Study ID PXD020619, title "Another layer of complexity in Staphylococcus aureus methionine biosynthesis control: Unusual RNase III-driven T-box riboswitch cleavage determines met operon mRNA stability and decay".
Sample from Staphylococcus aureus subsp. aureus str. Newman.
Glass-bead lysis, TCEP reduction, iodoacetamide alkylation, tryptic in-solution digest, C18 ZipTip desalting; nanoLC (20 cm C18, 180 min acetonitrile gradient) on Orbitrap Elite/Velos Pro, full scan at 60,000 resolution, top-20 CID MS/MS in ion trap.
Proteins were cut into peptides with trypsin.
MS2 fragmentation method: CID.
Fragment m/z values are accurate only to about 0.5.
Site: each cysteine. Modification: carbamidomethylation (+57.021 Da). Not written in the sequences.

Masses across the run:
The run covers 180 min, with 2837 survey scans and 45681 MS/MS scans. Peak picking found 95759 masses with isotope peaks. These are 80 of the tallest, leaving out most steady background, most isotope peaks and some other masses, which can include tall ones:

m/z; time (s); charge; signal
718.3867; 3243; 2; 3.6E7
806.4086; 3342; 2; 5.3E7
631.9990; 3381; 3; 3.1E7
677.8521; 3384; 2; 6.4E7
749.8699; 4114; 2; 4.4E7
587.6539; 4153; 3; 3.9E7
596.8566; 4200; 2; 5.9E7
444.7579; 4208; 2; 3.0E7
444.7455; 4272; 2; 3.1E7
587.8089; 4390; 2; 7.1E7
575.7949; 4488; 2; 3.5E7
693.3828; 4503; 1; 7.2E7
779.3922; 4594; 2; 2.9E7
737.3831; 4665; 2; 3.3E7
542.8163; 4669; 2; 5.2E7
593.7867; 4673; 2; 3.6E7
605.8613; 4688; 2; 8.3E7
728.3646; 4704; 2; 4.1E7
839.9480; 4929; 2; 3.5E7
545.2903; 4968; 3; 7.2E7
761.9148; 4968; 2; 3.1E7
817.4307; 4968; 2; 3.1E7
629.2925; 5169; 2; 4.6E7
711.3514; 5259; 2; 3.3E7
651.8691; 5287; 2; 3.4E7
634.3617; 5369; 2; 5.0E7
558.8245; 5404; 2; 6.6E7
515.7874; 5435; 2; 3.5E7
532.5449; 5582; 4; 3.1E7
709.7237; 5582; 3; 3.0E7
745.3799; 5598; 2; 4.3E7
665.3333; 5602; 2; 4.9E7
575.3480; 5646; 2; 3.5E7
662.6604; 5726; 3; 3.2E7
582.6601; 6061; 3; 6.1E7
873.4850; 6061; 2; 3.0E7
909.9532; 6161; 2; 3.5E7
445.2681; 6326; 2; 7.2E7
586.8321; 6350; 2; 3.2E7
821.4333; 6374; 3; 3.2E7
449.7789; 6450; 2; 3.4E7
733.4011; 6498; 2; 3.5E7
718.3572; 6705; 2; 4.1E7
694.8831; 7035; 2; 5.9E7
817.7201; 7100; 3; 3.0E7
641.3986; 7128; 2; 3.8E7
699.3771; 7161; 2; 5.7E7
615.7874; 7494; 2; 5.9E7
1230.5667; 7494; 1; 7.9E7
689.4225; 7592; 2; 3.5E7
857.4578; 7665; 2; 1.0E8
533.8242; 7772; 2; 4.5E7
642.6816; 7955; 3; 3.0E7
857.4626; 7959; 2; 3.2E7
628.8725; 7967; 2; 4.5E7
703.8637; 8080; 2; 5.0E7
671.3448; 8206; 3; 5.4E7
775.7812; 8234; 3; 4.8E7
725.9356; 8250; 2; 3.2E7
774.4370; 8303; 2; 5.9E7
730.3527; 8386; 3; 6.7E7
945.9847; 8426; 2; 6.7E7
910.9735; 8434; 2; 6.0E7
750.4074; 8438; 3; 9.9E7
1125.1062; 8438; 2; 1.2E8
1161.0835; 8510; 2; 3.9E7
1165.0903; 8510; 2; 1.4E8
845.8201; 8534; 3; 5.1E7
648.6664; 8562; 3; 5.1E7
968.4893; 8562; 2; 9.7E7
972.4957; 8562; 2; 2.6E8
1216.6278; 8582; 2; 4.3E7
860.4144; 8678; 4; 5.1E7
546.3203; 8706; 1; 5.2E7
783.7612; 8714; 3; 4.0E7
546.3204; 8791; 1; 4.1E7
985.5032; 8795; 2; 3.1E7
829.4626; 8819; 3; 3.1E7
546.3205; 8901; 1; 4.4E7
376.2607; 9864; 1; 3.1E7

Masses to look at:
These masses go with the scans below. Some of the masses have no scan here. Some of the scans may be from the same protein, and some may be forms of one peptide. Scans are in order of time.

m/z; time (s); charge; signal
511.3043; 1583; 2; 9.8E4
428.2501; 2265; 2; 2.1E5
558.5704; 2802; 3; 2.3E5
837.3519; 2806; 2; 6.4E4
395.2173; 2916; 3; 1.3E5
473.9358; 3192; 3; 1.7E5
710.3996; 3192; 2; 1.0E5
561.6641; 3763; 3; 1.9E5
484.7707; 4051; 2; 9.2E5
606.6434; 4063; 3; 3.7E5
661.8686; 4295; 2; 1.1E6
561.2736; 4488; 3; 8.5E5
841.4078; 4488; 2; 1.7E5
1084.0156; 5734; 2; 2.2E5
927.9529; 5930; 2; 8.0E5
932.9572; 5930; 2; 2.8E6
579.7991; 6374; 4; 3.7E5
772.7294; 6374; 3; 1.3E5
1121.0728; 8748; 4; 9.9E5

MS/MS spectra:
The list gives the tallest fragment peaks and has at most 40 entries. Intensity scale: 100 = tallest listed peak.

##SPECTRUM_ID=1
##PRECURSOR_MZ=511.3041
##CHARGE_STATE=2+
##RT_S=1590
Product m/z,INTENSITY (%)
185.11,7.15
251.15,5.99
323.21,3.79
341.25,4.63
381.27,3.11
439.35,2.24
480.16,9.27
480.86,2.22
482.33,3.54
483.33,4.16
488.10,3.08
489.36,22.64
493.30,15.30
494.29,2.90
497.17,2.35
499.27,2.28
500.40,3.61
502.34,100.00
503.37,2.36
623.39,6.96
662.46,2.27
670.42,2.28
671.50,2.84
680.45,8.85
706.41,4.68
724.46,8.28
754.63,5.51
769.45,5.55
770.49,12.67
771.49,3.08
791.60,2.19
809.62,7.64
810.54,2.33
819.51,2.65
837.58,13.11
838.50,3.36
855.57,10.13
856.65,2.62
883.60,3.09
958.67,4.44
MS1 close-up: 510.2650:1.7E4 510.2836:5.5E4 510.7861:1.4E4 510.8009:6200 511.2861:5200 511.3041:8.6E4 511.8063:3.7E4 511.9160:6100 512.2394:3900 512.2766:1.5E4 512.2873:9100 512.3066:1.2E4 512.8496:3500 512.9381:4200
Marked peaks: 185.11 y1+; 754.63 y7+; 855.57 y8+; 439.35 b4+; 623.39 b6+; 724.46 b7+; 837.58 b8+; 381.27 y3-H2O+; 680.45 y6-NH3+; 251.15 b2-NH3+; 493.30 b5-NH3+; 706.41 b7-H2O+; 819.51 b8-H2O+; 482.33 a5+; 809.62 a8+; 502.34 precursor-H2O++; 494.29 b5-NH3+ M+1; 856.65 y8+ M+1
Match: R[Label:13C(6)15N(4)]TGNAITLR[Label:13C(6)15N(4)]
Confidence: confident
Alternatives: none

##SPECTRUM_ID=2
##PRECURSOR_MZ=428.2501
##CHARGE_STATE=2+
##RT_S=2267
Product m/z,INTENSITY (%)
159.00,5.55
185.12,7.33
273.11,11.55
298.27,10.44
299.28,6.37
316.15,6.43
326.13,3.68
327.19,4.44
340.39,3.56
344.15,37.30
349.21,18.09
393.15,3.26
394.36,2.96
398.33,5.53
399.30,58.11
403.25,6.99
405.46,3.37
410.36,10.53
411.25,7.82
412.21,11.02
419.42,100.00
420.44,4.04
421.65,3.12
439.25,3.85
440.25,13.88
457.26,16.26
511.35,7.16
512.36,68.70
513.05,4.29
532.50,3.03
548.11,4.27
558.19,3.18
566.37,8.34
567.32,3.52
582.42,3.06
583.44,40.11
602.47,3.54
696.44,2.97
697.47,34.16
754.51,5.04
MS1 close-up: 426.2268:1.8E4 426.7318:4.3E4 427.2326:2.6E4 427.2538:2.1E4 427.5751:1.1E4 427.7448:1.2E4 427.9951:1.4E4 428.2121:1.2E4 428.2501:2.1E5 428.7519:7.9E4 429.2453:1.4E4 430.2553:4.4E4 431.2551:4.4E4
Compared with scan 1, the neutral mass is about 166.11 Da lighter. Recurring here: scan 1's y1+ and y7+. Shifted by that mass: scan 1's b4+ to 273.11 (b3+ here), b6+ to 457.26 (b5+ here), b7+ to 558.19 (b6+ here).
Marked peaks: 185.12 y1+; 298.27 y2+; 399.30 y3+; 512.36 y4+; 583.44 y5+; 697.47 y6+; 349.21 y6++; 754.51 y7+; 159.00 b2+; 273.11 b3+; 344.15 b4+; 457.26 b5+; 558.19 b6+; 566.37 y5-NH3+; 326.13 b4-H2O+; 327.19 b4-NH3+; 439.25 b5-H2O+; 440.25 b5-NH3+; 316.15 a4+; 419.42 precursor-H2O++; 567.32 y5-NH3+ M+1
Match: TGNAITLR[Label:13C(6)15N(4)]
Confidence: confident
Alternatives: none

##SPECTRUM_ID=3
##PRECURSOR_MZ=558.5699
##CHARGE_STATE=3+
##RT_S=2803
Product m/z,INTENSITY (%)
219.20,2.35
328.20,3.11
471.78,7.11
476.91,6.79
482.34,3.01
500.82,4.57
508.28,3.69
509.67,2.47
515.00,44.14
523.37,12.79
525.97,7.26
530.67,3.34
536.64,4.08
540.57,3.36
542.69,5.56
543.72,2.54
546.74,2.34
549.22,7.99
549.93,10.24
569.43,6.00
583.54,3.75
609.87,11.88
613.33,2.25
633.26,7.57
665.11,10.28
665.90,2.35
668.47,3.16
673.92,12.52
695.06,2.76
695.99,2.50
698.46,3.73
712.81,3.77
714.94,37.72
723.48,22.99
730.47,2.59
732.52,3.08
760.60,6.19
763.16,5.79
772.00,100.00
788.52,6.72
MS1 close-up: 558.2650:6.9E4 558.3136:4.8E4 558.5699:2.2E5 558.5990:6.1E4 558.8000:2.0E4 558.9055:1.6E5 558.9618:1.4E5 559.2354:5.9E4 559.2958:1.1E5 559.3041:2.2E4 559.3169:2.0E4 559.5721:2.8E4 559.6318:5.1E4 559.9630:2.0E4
Marked peaks: 508.28 y4+; 471.78 y7++; 609.87 y9++; 673.92 y10++; 723.48 y11++; 772.00 y12++; 515.00 y12+++; 328.20 b3+; 732.52 b6+; 665.11 y10-H2O++ or y10-NH3++
Match: MPVQFECNCSHEK[Label:13C(6)15N(2)]
Confidence: confident
Alternatives: none

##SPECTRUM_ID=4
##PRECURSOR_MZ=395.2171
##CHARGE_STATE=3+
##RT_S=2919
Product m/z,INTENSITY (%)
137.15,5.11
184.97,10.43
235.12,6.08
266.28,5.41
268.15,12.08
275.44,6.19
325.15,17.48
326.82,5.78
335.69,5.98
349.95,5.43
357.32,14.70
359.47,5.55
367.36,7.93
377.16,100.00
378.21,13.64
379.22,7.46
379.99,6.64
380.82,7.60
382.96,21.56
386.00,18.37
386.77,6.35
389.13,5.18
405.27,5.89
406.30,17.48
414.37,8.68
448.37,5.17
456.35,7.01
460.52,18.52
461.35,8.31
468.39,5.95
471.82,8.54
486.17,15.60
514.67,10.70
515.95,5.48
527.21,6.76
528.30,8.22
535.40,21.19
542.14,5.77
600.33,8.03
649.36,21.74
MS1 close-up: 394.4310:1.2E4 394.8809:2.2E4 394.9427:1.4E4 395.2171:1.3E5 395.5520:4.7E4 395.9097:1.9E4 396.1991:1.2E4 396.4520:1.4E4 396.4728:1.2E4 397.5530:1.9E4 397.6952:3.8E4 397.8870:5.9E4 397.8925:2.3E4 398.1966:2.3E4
Marked peaks: 357.32 y3+; 486.17 y4+; 649.36 y5+; 325.15 y5++; 406.30 b4+; 535.40 b5+; 268.15 b5++; 349.95 b6++; 414.37 b7++; 137.15 y1-H2O+; 405.27 b7-H2O++
Match: K[Label:13C(6)15N(2)]LGVEYEMAK[Label:13C(6)15N(2)]
Confidence: leaning
Alternatives: none

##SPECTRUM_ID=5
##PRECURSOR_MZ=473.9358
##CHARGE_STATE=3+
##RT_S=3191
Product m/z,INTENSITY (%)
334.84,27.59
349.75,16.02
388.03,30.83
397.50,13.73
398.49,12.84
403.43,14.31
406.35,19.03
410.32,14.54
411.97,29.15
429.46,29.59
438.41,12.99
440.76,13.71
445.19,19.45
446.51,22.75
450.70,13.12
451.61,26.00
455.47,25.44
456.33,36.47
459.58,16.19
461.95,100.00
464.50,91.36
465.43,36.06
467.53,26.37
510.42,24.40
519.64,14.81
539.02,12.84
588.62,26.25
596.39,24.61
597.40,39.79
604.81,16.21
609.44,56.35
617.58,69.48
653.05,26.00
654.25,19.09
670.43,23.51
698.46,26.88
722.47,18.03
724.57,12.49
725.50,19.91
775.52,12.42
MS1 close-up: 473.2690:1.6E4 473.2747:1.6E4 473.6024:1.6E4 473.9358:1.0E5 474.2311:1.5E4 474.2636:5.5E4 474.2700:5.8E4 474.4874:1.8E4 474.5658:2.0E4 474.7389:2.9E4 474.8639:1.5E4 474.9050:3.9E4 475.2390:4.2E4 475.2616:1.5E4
Marked peaks: 597.40 y6+; 698.46 y7+; 349.75 y7++; 406.35 y8++; 653.05 y12++; 510.42 b4+; 609.44 b5+; 722.47 b6+; 604.81 b11++
Match: DR[Label:13C(6)15N(4)]EVVITQSGIGK[Label:13C(6)15N(2)]
Confidence: confident
Alternatives: none

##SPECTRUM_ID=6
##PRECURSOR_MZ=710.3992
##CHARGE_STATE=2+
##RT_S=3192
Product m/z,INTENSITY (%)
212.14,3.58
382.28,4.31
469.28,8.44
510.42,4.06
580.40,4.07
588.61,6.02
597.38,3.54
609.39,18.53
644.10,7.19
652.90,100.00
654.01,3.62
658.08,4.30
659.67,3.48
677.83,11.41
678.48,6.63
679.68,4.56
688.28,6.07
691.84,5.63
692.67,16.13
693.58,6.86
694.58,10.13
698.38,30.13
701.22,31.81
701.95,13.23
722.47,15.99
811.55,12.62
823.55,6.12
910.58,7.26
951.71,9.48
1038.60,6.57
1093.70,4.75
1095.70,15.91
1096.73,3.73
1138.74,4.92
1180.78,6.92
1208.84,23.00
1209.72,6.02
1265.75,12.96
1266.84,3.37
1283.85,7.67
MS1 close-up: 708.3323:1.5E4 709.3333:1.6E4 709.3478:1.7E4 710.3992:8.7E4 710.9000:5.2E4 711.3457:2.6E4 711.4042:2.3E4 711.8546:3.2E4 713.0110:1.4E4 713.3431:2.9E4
The same neutral mass as scan 5, in a different charge state and at about the same time. Recurring here: that scan's b4+, b5+, b6+, y6+, y7+ and y12++.
Marked peaks: 212.14 y2+; 382.28 y4+; 469.28 y5+; 597.38 y6+; 698.38 y7+; 811.55 y8+; 910.58 y9+; 1138.74 y11+; 652.90 y12++; 510.42 b4+; 609.39 b5+; 722.47 b6+; 823.55 b7+; 951.71 b8+; 1038.60 b9+; 1095.70 b10+; 1208.84 b11+; 1265.75 b12+; 580.40 y6-NH3+; 644.10 y12-H2O++; 1180.78 a11+; 701.22 precursor-H2O++; 1096.73 b10+ M+1; 1209.72 b11+ M+1; 1266.84 b12+ M+1
Match: DR[Label:13C(6)15N(4)]EVVITQSGIGK[Label:13C(6)15N(2)]
Confidence: confident
Alternatives: none

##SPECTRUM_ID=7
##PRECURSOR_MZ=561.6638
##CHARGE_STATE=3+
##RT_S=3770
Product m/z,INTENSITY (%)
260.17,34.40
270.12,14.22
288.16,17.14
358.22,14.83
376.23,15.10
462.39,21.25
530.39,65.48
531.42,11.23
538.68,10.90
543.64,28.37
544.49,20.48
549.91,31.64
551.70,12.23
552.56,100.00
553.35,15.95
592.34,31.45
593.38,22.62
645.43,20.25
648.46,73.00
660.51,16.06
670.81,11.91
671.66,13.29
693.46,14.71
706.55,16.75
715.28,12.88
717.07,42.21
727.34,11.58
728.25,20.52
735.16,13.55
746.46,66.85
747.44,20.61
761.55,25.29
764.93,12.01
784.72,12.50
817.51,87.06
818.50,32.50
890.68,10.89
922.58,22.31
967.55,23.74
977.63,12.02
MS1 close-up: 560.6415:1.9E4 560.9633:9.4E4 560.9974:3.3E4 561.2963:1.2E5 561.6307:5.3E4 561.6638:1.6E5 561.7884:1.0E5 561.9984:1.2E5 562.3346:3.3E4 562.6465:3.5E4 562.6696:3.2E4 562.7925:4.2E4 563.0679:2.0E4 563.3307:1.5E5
Marked peaks: 462.39 y4+; 648.46 y6+; 761.55 y7+; 890.68 y8+; 977.63 y9+; 660.51 y12++; 717.07 y13++; 922.58 b8+; 764.93 b14++; 706.55 b6+ or b13-H2O++
Match: NK[Label:13C(6)15N(2)]LTQLSEISVAHVK[Label:13C(6)15N(2)]
Confidence: confident
Alternatives: none

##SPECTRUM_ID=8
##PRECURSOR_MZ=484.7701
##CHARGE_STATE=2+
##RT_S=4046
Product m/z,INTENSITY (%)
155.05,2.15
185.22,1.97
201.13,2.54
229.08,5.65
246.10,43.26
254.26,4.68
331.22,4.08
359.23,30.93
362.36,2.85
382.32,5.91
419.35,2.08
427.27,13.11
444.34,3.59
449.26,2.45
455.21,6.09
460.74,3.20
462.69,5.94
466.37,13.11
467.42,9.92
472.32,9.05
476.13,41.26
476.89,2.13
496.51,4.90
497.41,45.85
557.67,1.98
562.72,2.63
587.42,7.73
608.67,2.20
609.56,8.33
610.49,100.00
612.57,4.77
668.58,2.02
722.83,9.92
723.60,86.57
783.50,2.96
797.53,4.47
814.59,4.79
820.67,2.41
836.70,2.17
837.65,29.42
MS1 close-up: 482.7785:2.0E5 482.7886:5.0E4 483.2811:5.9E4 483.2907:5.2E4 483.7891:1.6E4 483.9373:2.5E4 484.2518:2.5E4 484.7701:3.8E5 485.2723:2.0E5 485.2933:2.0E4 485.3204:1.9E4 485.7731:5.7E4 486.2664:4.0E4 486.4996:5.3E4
Marked peaks: 155.05 y1+; 254.26 y2+; 382.32 y3+; 497.41 y4+; 610.49 y5+; 723.60 y6+; 362.36 y6++; 837.65 y7+; 419.35 y7++; 246.10 b2+; 359.23 b3+; 472.32 b4+; 587.42 b5+; 814.59 b7+; 820.67 y7-NH3+; 229.08 b2-NH3+; 455.21 b4-NH3+; 797.53 b7-NH3+; 331.22 a3+; 444.34 a4+; 476.13 precursor-H2O++
Match: MNIIDQVK[Label:13C(6)15N(2)]
Confidence: confident
Alternatives: none

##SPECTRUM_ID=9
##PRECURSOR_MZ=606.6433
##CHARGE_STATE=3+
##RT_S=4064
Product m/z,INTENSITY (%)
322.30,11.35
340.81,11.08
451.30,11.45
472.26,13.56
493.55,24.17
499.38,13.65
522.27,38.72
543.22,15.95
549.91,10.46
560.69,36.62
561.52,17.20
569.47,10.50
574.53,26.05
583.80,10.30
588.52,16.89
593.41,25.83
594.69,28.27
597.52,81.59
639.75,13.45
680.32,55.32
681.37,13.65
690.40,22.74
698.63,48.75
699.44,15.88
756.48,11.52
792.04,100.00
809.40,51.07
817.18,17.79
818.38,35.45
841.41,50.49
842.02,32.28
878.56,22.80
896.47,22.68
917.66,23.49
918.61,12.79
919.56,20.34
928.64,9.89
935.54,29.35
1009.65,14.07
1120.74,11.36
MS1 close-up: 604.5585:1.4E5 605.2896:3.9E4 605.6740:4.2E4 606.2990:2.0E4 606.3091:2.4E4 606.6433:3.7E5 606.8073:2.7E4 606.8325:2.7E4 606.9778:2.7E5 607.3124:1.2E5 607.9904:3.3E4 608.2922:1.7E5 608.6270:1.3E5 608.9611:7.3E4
Marked peaks: 322.30 y2+; 451.30 y3+; 522.27 y4+; 593.41 y5+; 680.32 y6+; 809.40 y7+; 560.69 y10++; 698.63 y12++; 756.48 y13++; 792.04 y14++; 841.41 y15++; 896.47 b8+; 1009.65 b9+; 340.81 y6++ or b6-H2O++
Match: K[Label:13C(6)15N(2)]VADFEPTIESAAEHR[Label:13C(6)15N(4)]
Confidence: confident
Alternatives: none

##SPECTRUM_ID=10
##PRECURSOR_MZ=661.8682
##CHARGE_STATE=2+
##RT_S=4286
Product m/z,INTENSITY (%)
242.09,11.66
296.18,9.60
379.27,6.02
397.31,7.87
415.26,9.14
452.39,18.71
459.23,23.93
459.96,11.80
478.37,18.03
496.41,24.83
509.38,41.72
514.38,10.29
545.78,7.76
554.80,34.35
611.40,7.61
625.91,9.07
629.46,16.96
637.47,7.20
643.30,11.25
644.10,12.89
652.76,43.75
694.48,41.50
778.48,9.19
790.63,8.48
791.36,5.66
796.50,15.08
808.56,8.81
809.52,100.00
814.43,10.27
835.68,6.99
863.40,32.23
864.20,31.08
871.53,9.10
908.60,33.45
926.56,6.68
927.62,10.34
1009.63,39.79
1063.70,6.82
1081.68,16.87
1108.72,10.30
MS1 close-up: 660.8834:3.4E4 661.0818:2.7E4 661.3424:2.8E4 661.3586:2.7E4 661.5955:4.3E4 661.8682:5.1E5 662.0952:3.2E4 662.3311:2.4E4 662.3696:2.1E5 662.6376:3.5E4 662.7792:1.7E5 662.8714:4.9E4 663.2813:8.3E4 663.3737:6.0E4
Marked peaks: 452.39 y4+; 509.38 y5+; 637.47 y6+; 694.48 y7+; 809.52 y8+; 908.60 y9+; 1009.63 y10+; 1108.72 y11+; 554.80 y11++; 415.26 b4+; 514.38 b5+; 629.46 b6+; 814.43 b8+; 871.53 b9+; 1081.68 b11+; 791.36 y8-H2O+; 296.18 b3-H2O+; 397.31 b4-H2O+; 496.41 b5-H2O+; 611.40 b6-H2O+; 796.50 b8-H2O+; 1063.70 b11-H2O+; 652.76 precursor-H2O++
Match: LTVTVDGQGPIGR[Label:13C(6)15N(4)]
Confidence: confident
Alternatives: none

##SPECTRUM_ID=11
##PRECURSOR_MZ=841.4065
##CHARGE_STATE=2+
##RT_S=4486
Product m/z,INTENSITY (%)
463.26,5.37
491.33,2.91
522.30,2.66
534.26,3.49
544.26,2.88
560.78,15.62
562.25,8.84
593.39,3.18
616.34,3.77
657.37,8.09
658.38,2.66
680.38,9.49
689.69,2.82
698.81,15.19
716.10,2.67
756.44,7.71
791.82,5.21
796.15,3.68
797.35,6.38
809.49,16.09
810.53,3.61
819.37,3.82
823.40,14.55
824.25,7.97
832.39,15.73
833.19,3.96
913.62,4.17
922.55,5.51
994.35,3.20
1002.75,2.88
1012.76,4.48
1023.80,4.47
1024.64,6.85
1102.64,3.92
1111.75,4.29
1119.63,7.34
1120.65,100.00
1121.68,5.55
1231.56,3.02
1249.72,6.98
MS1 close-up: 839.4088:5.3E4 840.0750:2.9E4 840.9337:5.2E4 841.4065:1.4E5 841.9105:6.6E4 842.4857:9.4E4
Relative to scan 9, this peptide measures about 136.11 Da lighter. Shared peaks include that scan's y4+, y5+, y6+, y7+, y10++, y12++ and y13++.
Marked peaks: 522.30 y4+; 593.39 y5+; 680.38 y6+; 809.49 y7+; 922.55 y8+; 1120.65 y10+; 560.78 y10++; 1249.72 y11+; 698.81 y12++; 756.44 y13++; 562.25 b5+; 1231.56 b12+; 1102.64 y10-H2O+; 544.26 b5-H2O+; 534.26 a5+; 832.39 precursor-H2O++; 810.53 y7+ M+1; 1121.68 y10+ M+1
Match: VADFEPTIESAAEHR[Label:13C(6)15N(4)]
Confidence: confident
Alternatives: none

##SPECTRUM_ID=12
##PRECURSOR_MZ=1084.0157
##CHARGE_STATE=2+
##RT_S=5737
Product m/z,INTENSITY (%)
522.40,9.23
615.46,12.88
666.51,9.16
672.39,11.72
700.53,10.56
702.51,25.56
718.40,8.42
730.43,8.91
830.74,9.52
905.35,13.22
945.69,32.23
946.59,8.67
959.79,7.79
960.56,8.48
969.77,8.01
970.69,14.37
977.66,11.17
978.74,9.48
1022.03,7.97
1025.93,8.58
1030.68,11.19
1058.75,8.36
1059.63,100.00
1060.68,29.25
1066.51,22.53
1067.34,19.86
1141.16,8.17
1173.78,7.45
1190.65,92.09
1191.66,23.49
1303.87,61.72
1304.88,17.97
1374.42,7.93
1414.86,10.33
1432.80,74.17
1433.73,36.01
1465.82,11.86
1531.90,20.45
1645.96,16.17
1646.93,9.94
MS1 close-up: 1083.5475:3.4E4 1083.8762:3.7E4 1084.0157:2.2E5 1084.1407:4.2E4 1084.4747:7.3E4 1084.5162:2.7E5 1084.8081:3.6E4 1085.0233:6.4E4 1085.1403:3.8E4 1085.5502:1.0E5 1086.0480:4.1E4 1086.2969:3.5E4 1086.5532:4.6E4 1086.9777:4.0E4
Marked peaks: 615.46 y5+; 702.51 y6+; 945.69 y8+; 1059.63 y9+; 1190.65 y10+; 1303.87 y11+; 1432.80 y12+; 1531.90 y13+; 1645.96 y14+; 905.35 y15++; 522.40 b5+; 977.66 b9+; 1465.82 b13+; 1173.78 y10-NH3+; 1414.86 y12-H2O+; 718.40 b7-NH3+; 959.79 b9-H2O+; 960.56 b9-NH3+; 946.59 y8+ M+1; 1060.68 y9+ M+1; 1191.66 y10+ M+1; 1304.88 y11+ M+1; 1433.73 y12+ M+1; 1646.93 y14+ M+1
Match: ASSIYNVELMNNESTESLR[Label:13C(6)15N(4)]
Confidence: confident
Alternatives: none

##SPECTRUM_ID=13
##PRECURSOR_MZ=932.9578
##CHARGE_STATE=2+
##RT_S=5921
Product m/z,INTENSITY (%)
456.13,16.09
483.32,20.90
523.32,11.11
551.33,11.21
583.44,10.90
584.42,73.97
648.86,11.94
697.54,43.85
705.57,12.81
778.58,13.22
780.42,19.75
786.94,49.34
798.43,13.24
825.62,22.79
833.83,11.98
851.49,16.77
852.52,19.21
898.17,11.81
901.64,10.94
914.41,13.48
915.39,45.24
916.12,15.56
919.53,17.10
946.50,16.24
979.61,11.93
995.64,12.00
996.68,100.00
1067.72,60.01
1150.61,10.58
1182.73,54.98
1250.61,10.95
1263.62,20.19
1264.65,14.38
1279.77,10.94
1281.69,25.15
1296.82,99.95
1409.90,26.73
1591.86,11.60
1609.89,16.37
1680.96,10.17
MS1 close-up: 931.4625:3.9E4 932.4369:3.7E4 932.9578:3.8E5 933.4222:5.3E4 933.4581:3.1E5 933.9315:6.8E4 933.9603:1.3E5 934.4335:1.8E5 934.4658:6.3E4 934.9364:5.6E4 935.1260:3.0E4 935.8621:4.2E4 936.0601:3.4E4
Marked peaks: 483.32 y4+; 584.42 y5+; 697.54 y6+; 825.62 y7+; 996.68 y9+; 1067.72 y10+; 1182.73 y11+; 1296.82 y12+; 648.86 y12++; 1409.90 y13+; 705.57 y13++; 786.94 y14++; 798.43 b6+; 1281.69 b11+; 1609.89 b14+; 1680.96 b15+; 979.61 y9-NH3+; 1279.77 y12-NH3+; 551.33 b4-H2O+; 780.42 b6-H2O+; 851.49 b7-H2O+; 852.52 b7-NH3+; 1150.61 b10-H2O+; 1263.62 b11-H2O+; 1591.86 b14-H2O+
Match: EYYINDAGNQITNLAR[Label:13C(6)15N(4)]
Confidence: confident
Alternatives: none

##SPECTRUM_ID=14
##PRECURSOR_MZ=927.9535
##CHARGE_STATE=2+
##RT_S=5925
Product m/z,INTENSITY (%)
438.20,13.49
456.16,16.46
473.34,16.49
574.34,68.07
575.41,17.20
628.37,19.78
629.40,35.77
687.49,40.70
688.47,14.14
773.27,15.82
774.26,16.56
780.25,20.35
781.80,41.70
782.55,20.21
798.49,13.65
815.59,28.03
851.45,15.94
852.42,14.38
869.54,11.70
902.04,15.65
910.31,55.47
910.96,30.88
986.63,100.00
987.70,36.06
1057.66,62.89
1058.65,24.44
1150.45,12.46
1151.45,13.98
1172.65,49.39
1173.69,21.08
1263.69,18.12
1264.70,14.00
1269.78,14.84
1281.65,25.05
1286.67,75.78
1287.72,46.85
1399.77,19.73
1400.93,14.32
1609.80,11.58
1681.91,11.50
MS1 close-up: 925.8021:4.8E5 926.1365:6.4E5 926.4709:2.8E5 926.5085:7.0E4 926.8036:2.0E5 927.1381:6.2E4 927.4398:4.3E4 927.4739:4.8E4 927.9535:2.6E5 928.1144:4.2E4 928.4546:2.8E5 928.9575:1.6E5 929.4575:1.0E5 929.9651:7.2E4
Against scan 13, the neutral mass is about 10.01 Da lighter. Shared peaks include that scan's b11+ and b14+. Shifted by that mass: scan 13's y4+ to 473.34, y5+ to 574.34, y6+ to 687.49, y7+ to 815.59, y9+ to 986.63.
Marked peaks: 473.34 y4+; 574.34 y5+; 687.49 y6+; 815.59 y7+; 986.63 y9+; 1057.66 y10+; 1172.65 y11+; 1286.67 y12+; 1399.77 y13+; 781.80 y14++; 456.16 b3+; 869.54 b7+; 1281.65 b11+; 1609.80 b14+; 438.20 b3-H2O+; 780.25 b6-H2O+; 851.45 b7-H2O+; 1150.45 b10-H2O+; 1151.45 b10-NH3+; 1263.69 b11-H2O+; 798.49 y7-NH3+ or b6+; 575.41 y5+ M+1; 688.47 y6+ M+1; 987.70 y9+ M+1; 1058.65 y10+ M+1; 1173.69 y11+ M+1; 1264.70 b11-H2O+ M+1; 1287.72 y12+ M+1; 1400.93 y13+ M+1
Match: EYYINDAGNQITNLAR
Confidence: confident
Alternatives: none

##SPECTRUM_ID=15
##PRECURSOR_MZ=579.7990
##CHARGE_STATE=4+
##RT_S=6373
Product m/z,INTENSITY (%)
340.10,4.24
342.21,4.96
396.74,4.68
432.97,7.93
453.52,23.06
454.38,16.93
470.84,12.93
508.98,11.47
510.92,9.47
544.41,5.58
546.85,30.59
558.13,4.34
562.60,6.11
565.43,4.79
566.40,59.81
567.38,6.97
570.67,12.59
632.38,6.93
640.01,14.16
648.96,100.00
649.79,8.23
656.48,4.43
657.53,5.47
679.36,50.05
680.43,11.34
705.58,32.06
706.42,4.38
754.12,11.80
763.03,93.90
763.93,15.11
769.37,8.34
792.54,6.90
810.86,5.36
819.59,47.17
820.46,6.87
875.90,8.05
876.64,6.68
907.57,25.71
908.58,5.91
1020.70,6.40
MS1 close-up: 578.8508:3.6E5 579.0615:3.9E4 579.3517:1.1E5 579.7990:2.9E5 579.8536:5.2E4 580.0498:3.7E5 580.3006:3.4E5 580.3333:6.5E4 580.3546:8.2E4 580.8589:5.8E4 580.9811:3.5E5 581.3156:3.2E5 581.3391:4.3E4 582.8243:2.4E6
Marked peaks: 632.38 y5+; 769.37 y6+; 705.58 y12++; 470.84 y12+++; 763.03 y13++; 508.98 y13+++; 819.59 y14++; 875.90 y15++; 566.40 b5+; 679.36 b6+; 792.54 b7+; 396.74 b7++; 907.57 b8+; 1020.70 b9+; 754.12 y13-H2O++; 546.85 y14+++ or y9++; 567.38 b5+ M+1; 680.43 b6+ M+1; 908.58 b8+ M+1
Match: R[Label:13C(6)15N(4)]GNDILIDLFGADHHGYINR[Label:13C(6)15N(4)]
Confidence: confident
Alternatives: none

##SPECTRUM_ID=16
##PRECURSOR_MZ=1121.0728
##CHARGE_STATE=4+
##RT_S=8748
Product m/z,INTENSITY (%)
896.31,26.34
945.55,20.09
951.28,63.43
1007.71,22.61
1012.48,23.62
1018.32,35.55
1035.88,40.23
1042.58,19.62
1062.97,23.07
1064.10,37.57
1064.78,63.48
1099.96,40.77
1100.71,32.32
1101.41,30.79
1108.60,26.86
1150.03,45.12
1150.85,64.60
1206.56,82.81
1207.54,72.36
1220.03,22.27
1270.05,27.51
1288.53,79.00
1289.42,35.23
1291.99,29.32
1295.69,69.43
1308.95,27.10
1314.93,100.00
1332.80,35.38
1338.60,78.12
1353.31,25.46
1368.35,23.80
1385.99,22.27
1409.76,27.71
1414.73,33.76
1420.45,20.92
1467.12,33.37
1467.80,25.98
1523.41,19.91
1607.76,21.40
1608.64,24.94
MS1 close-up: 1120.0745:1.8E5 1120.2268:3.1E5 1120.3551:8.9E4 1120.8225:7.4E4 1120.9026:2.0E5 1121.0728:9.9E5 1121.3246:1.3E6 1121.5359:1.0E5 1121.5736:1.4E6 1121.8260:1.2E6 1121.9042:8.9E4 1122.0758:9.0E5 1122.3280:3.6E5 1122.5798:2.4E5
Marked peaks: 1007.71 y18++; 1064.10 y19++; 1099.96 y20++; 1150.03 y21++; 1206.56 y22++; 1288.53 y23++; 1467.12 y26++; 1523.41 y27++; 1295.69 y34+++; 1012.48 b10+; 1108.60 b11-H2O+
Match: QIDIAGPGFINFYLDNQYLTAIIPEAIEK[Label:13C(6)15N(2)]GDQFGHVNESK[Label:13C(6)15N(2)]
Confidence: fairly confident
Alternatives: none

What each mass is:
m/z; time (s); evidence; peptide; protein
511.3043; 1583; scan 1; R[Label:13C(6)15N(4)]TGNAITLR[Label:13C(6)15N(4)]; argS
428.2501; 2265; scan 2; TGNAITLR[Label:13C(6)15N(4)]; argS
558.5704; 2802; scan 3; MPVQFECNCSHEK[Label:13C(6)15N(2)]; hslO
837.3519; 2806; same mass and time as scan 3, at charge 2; MPVQFECNCSHEK[Label:13C(6)15N(2)]; hslO
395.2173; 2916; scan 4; K[Label:13C(6)15N(2)]LGVEYEMAK[Label:13C(6)15N(2)] (uncertain); argS, if the peptide is right
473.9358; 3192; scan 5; DR[Label:13C(6)15N(4)]EVVITQSGIGK[Label:13C(6)15N(2)]; mtnN
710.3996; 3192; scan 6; DR[Label:13C(6)15N(4)]EVVITQSGIGK[Label:13C(6)15N(2)]; mtnN
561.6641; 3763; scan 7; NK[Label:13C(6)15N(2)]LTQLSEISVAHVK[Label:13C(6)15N(2)]; mtnN
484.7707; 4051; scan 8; MNIIDQVK[Label:13C(6)15N(2)]; argS
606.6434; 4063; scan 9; K[Label:13C(6)15N(2)]VADFEPTIESAAEHR[Label:13C(6)15N(4)]; argS
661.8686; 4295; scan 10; LTVTVDGQGPIGR[Label:13C(6)15N(4)]; hslO
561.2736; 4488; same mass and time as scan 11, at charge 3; VADFEPTIESAAEHR[Label:13C(6)15N(4)]; argS
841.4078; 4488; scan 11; VADFEPTIESAAEHR[Label:13C(6)15N(4)]; argS
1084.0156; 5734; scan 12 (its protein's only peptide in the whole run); ASSIYNVELMNNESTESLR[Label:13C(6)15N(4)]; Phosphosugar-binding transcriptional regulator RpiR family protein (A0A0H3KA41) (rests on one peptide)
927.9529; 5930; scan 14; EYYINDAGNQITNLAR; argS
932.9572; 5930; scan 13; EYYINDAGNQITNLAR[Label:13C(6)15N(4)]; argS
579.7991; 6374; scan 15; R[Label:13C(6)15N(4)]GNDILIDLFGADHHGYINR[Label:13C(6)15N(4)]; argS
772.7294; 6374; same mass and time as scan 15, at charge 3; R[Label:13C(6)15N(4)]GNDILIDLFGADHHGYINR[Label:13C(6)15N(4)]; argS
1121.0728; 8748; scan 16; QIDIAGPGFINFYLDNQYLTAIIPEAIEK[Label:13C(6)15N(2)]GDQFGHVNESK[Label:13C(6)15N(2)]; argS

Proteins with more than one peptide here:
- Scans 1, 2, 8, 9, 11, 13, 14, 15 and 16: 8 peptides of Arginine--tRNA ligase (argS, A6QER9). These scans cover residues 1-8, 80-119, 164-179, 328-347, 384-392 and 476-491 of its 553 residues. Scan 4 may belong here too.
- Scans 3 and 10: 2 peptides of 33 kDa chaperonin (hslO, A6QEG4). These scans cover residues 64-76 and 232-244 of its 293 residues.
- Scans 5, 6 and 7: 2 peptides of 5'-methylthioadenosine/S-adenosylhomocysteine nucleosidase (mtnN, A6QHE1). These scans cover residues 17-31 and 39-51 of its 228 residues.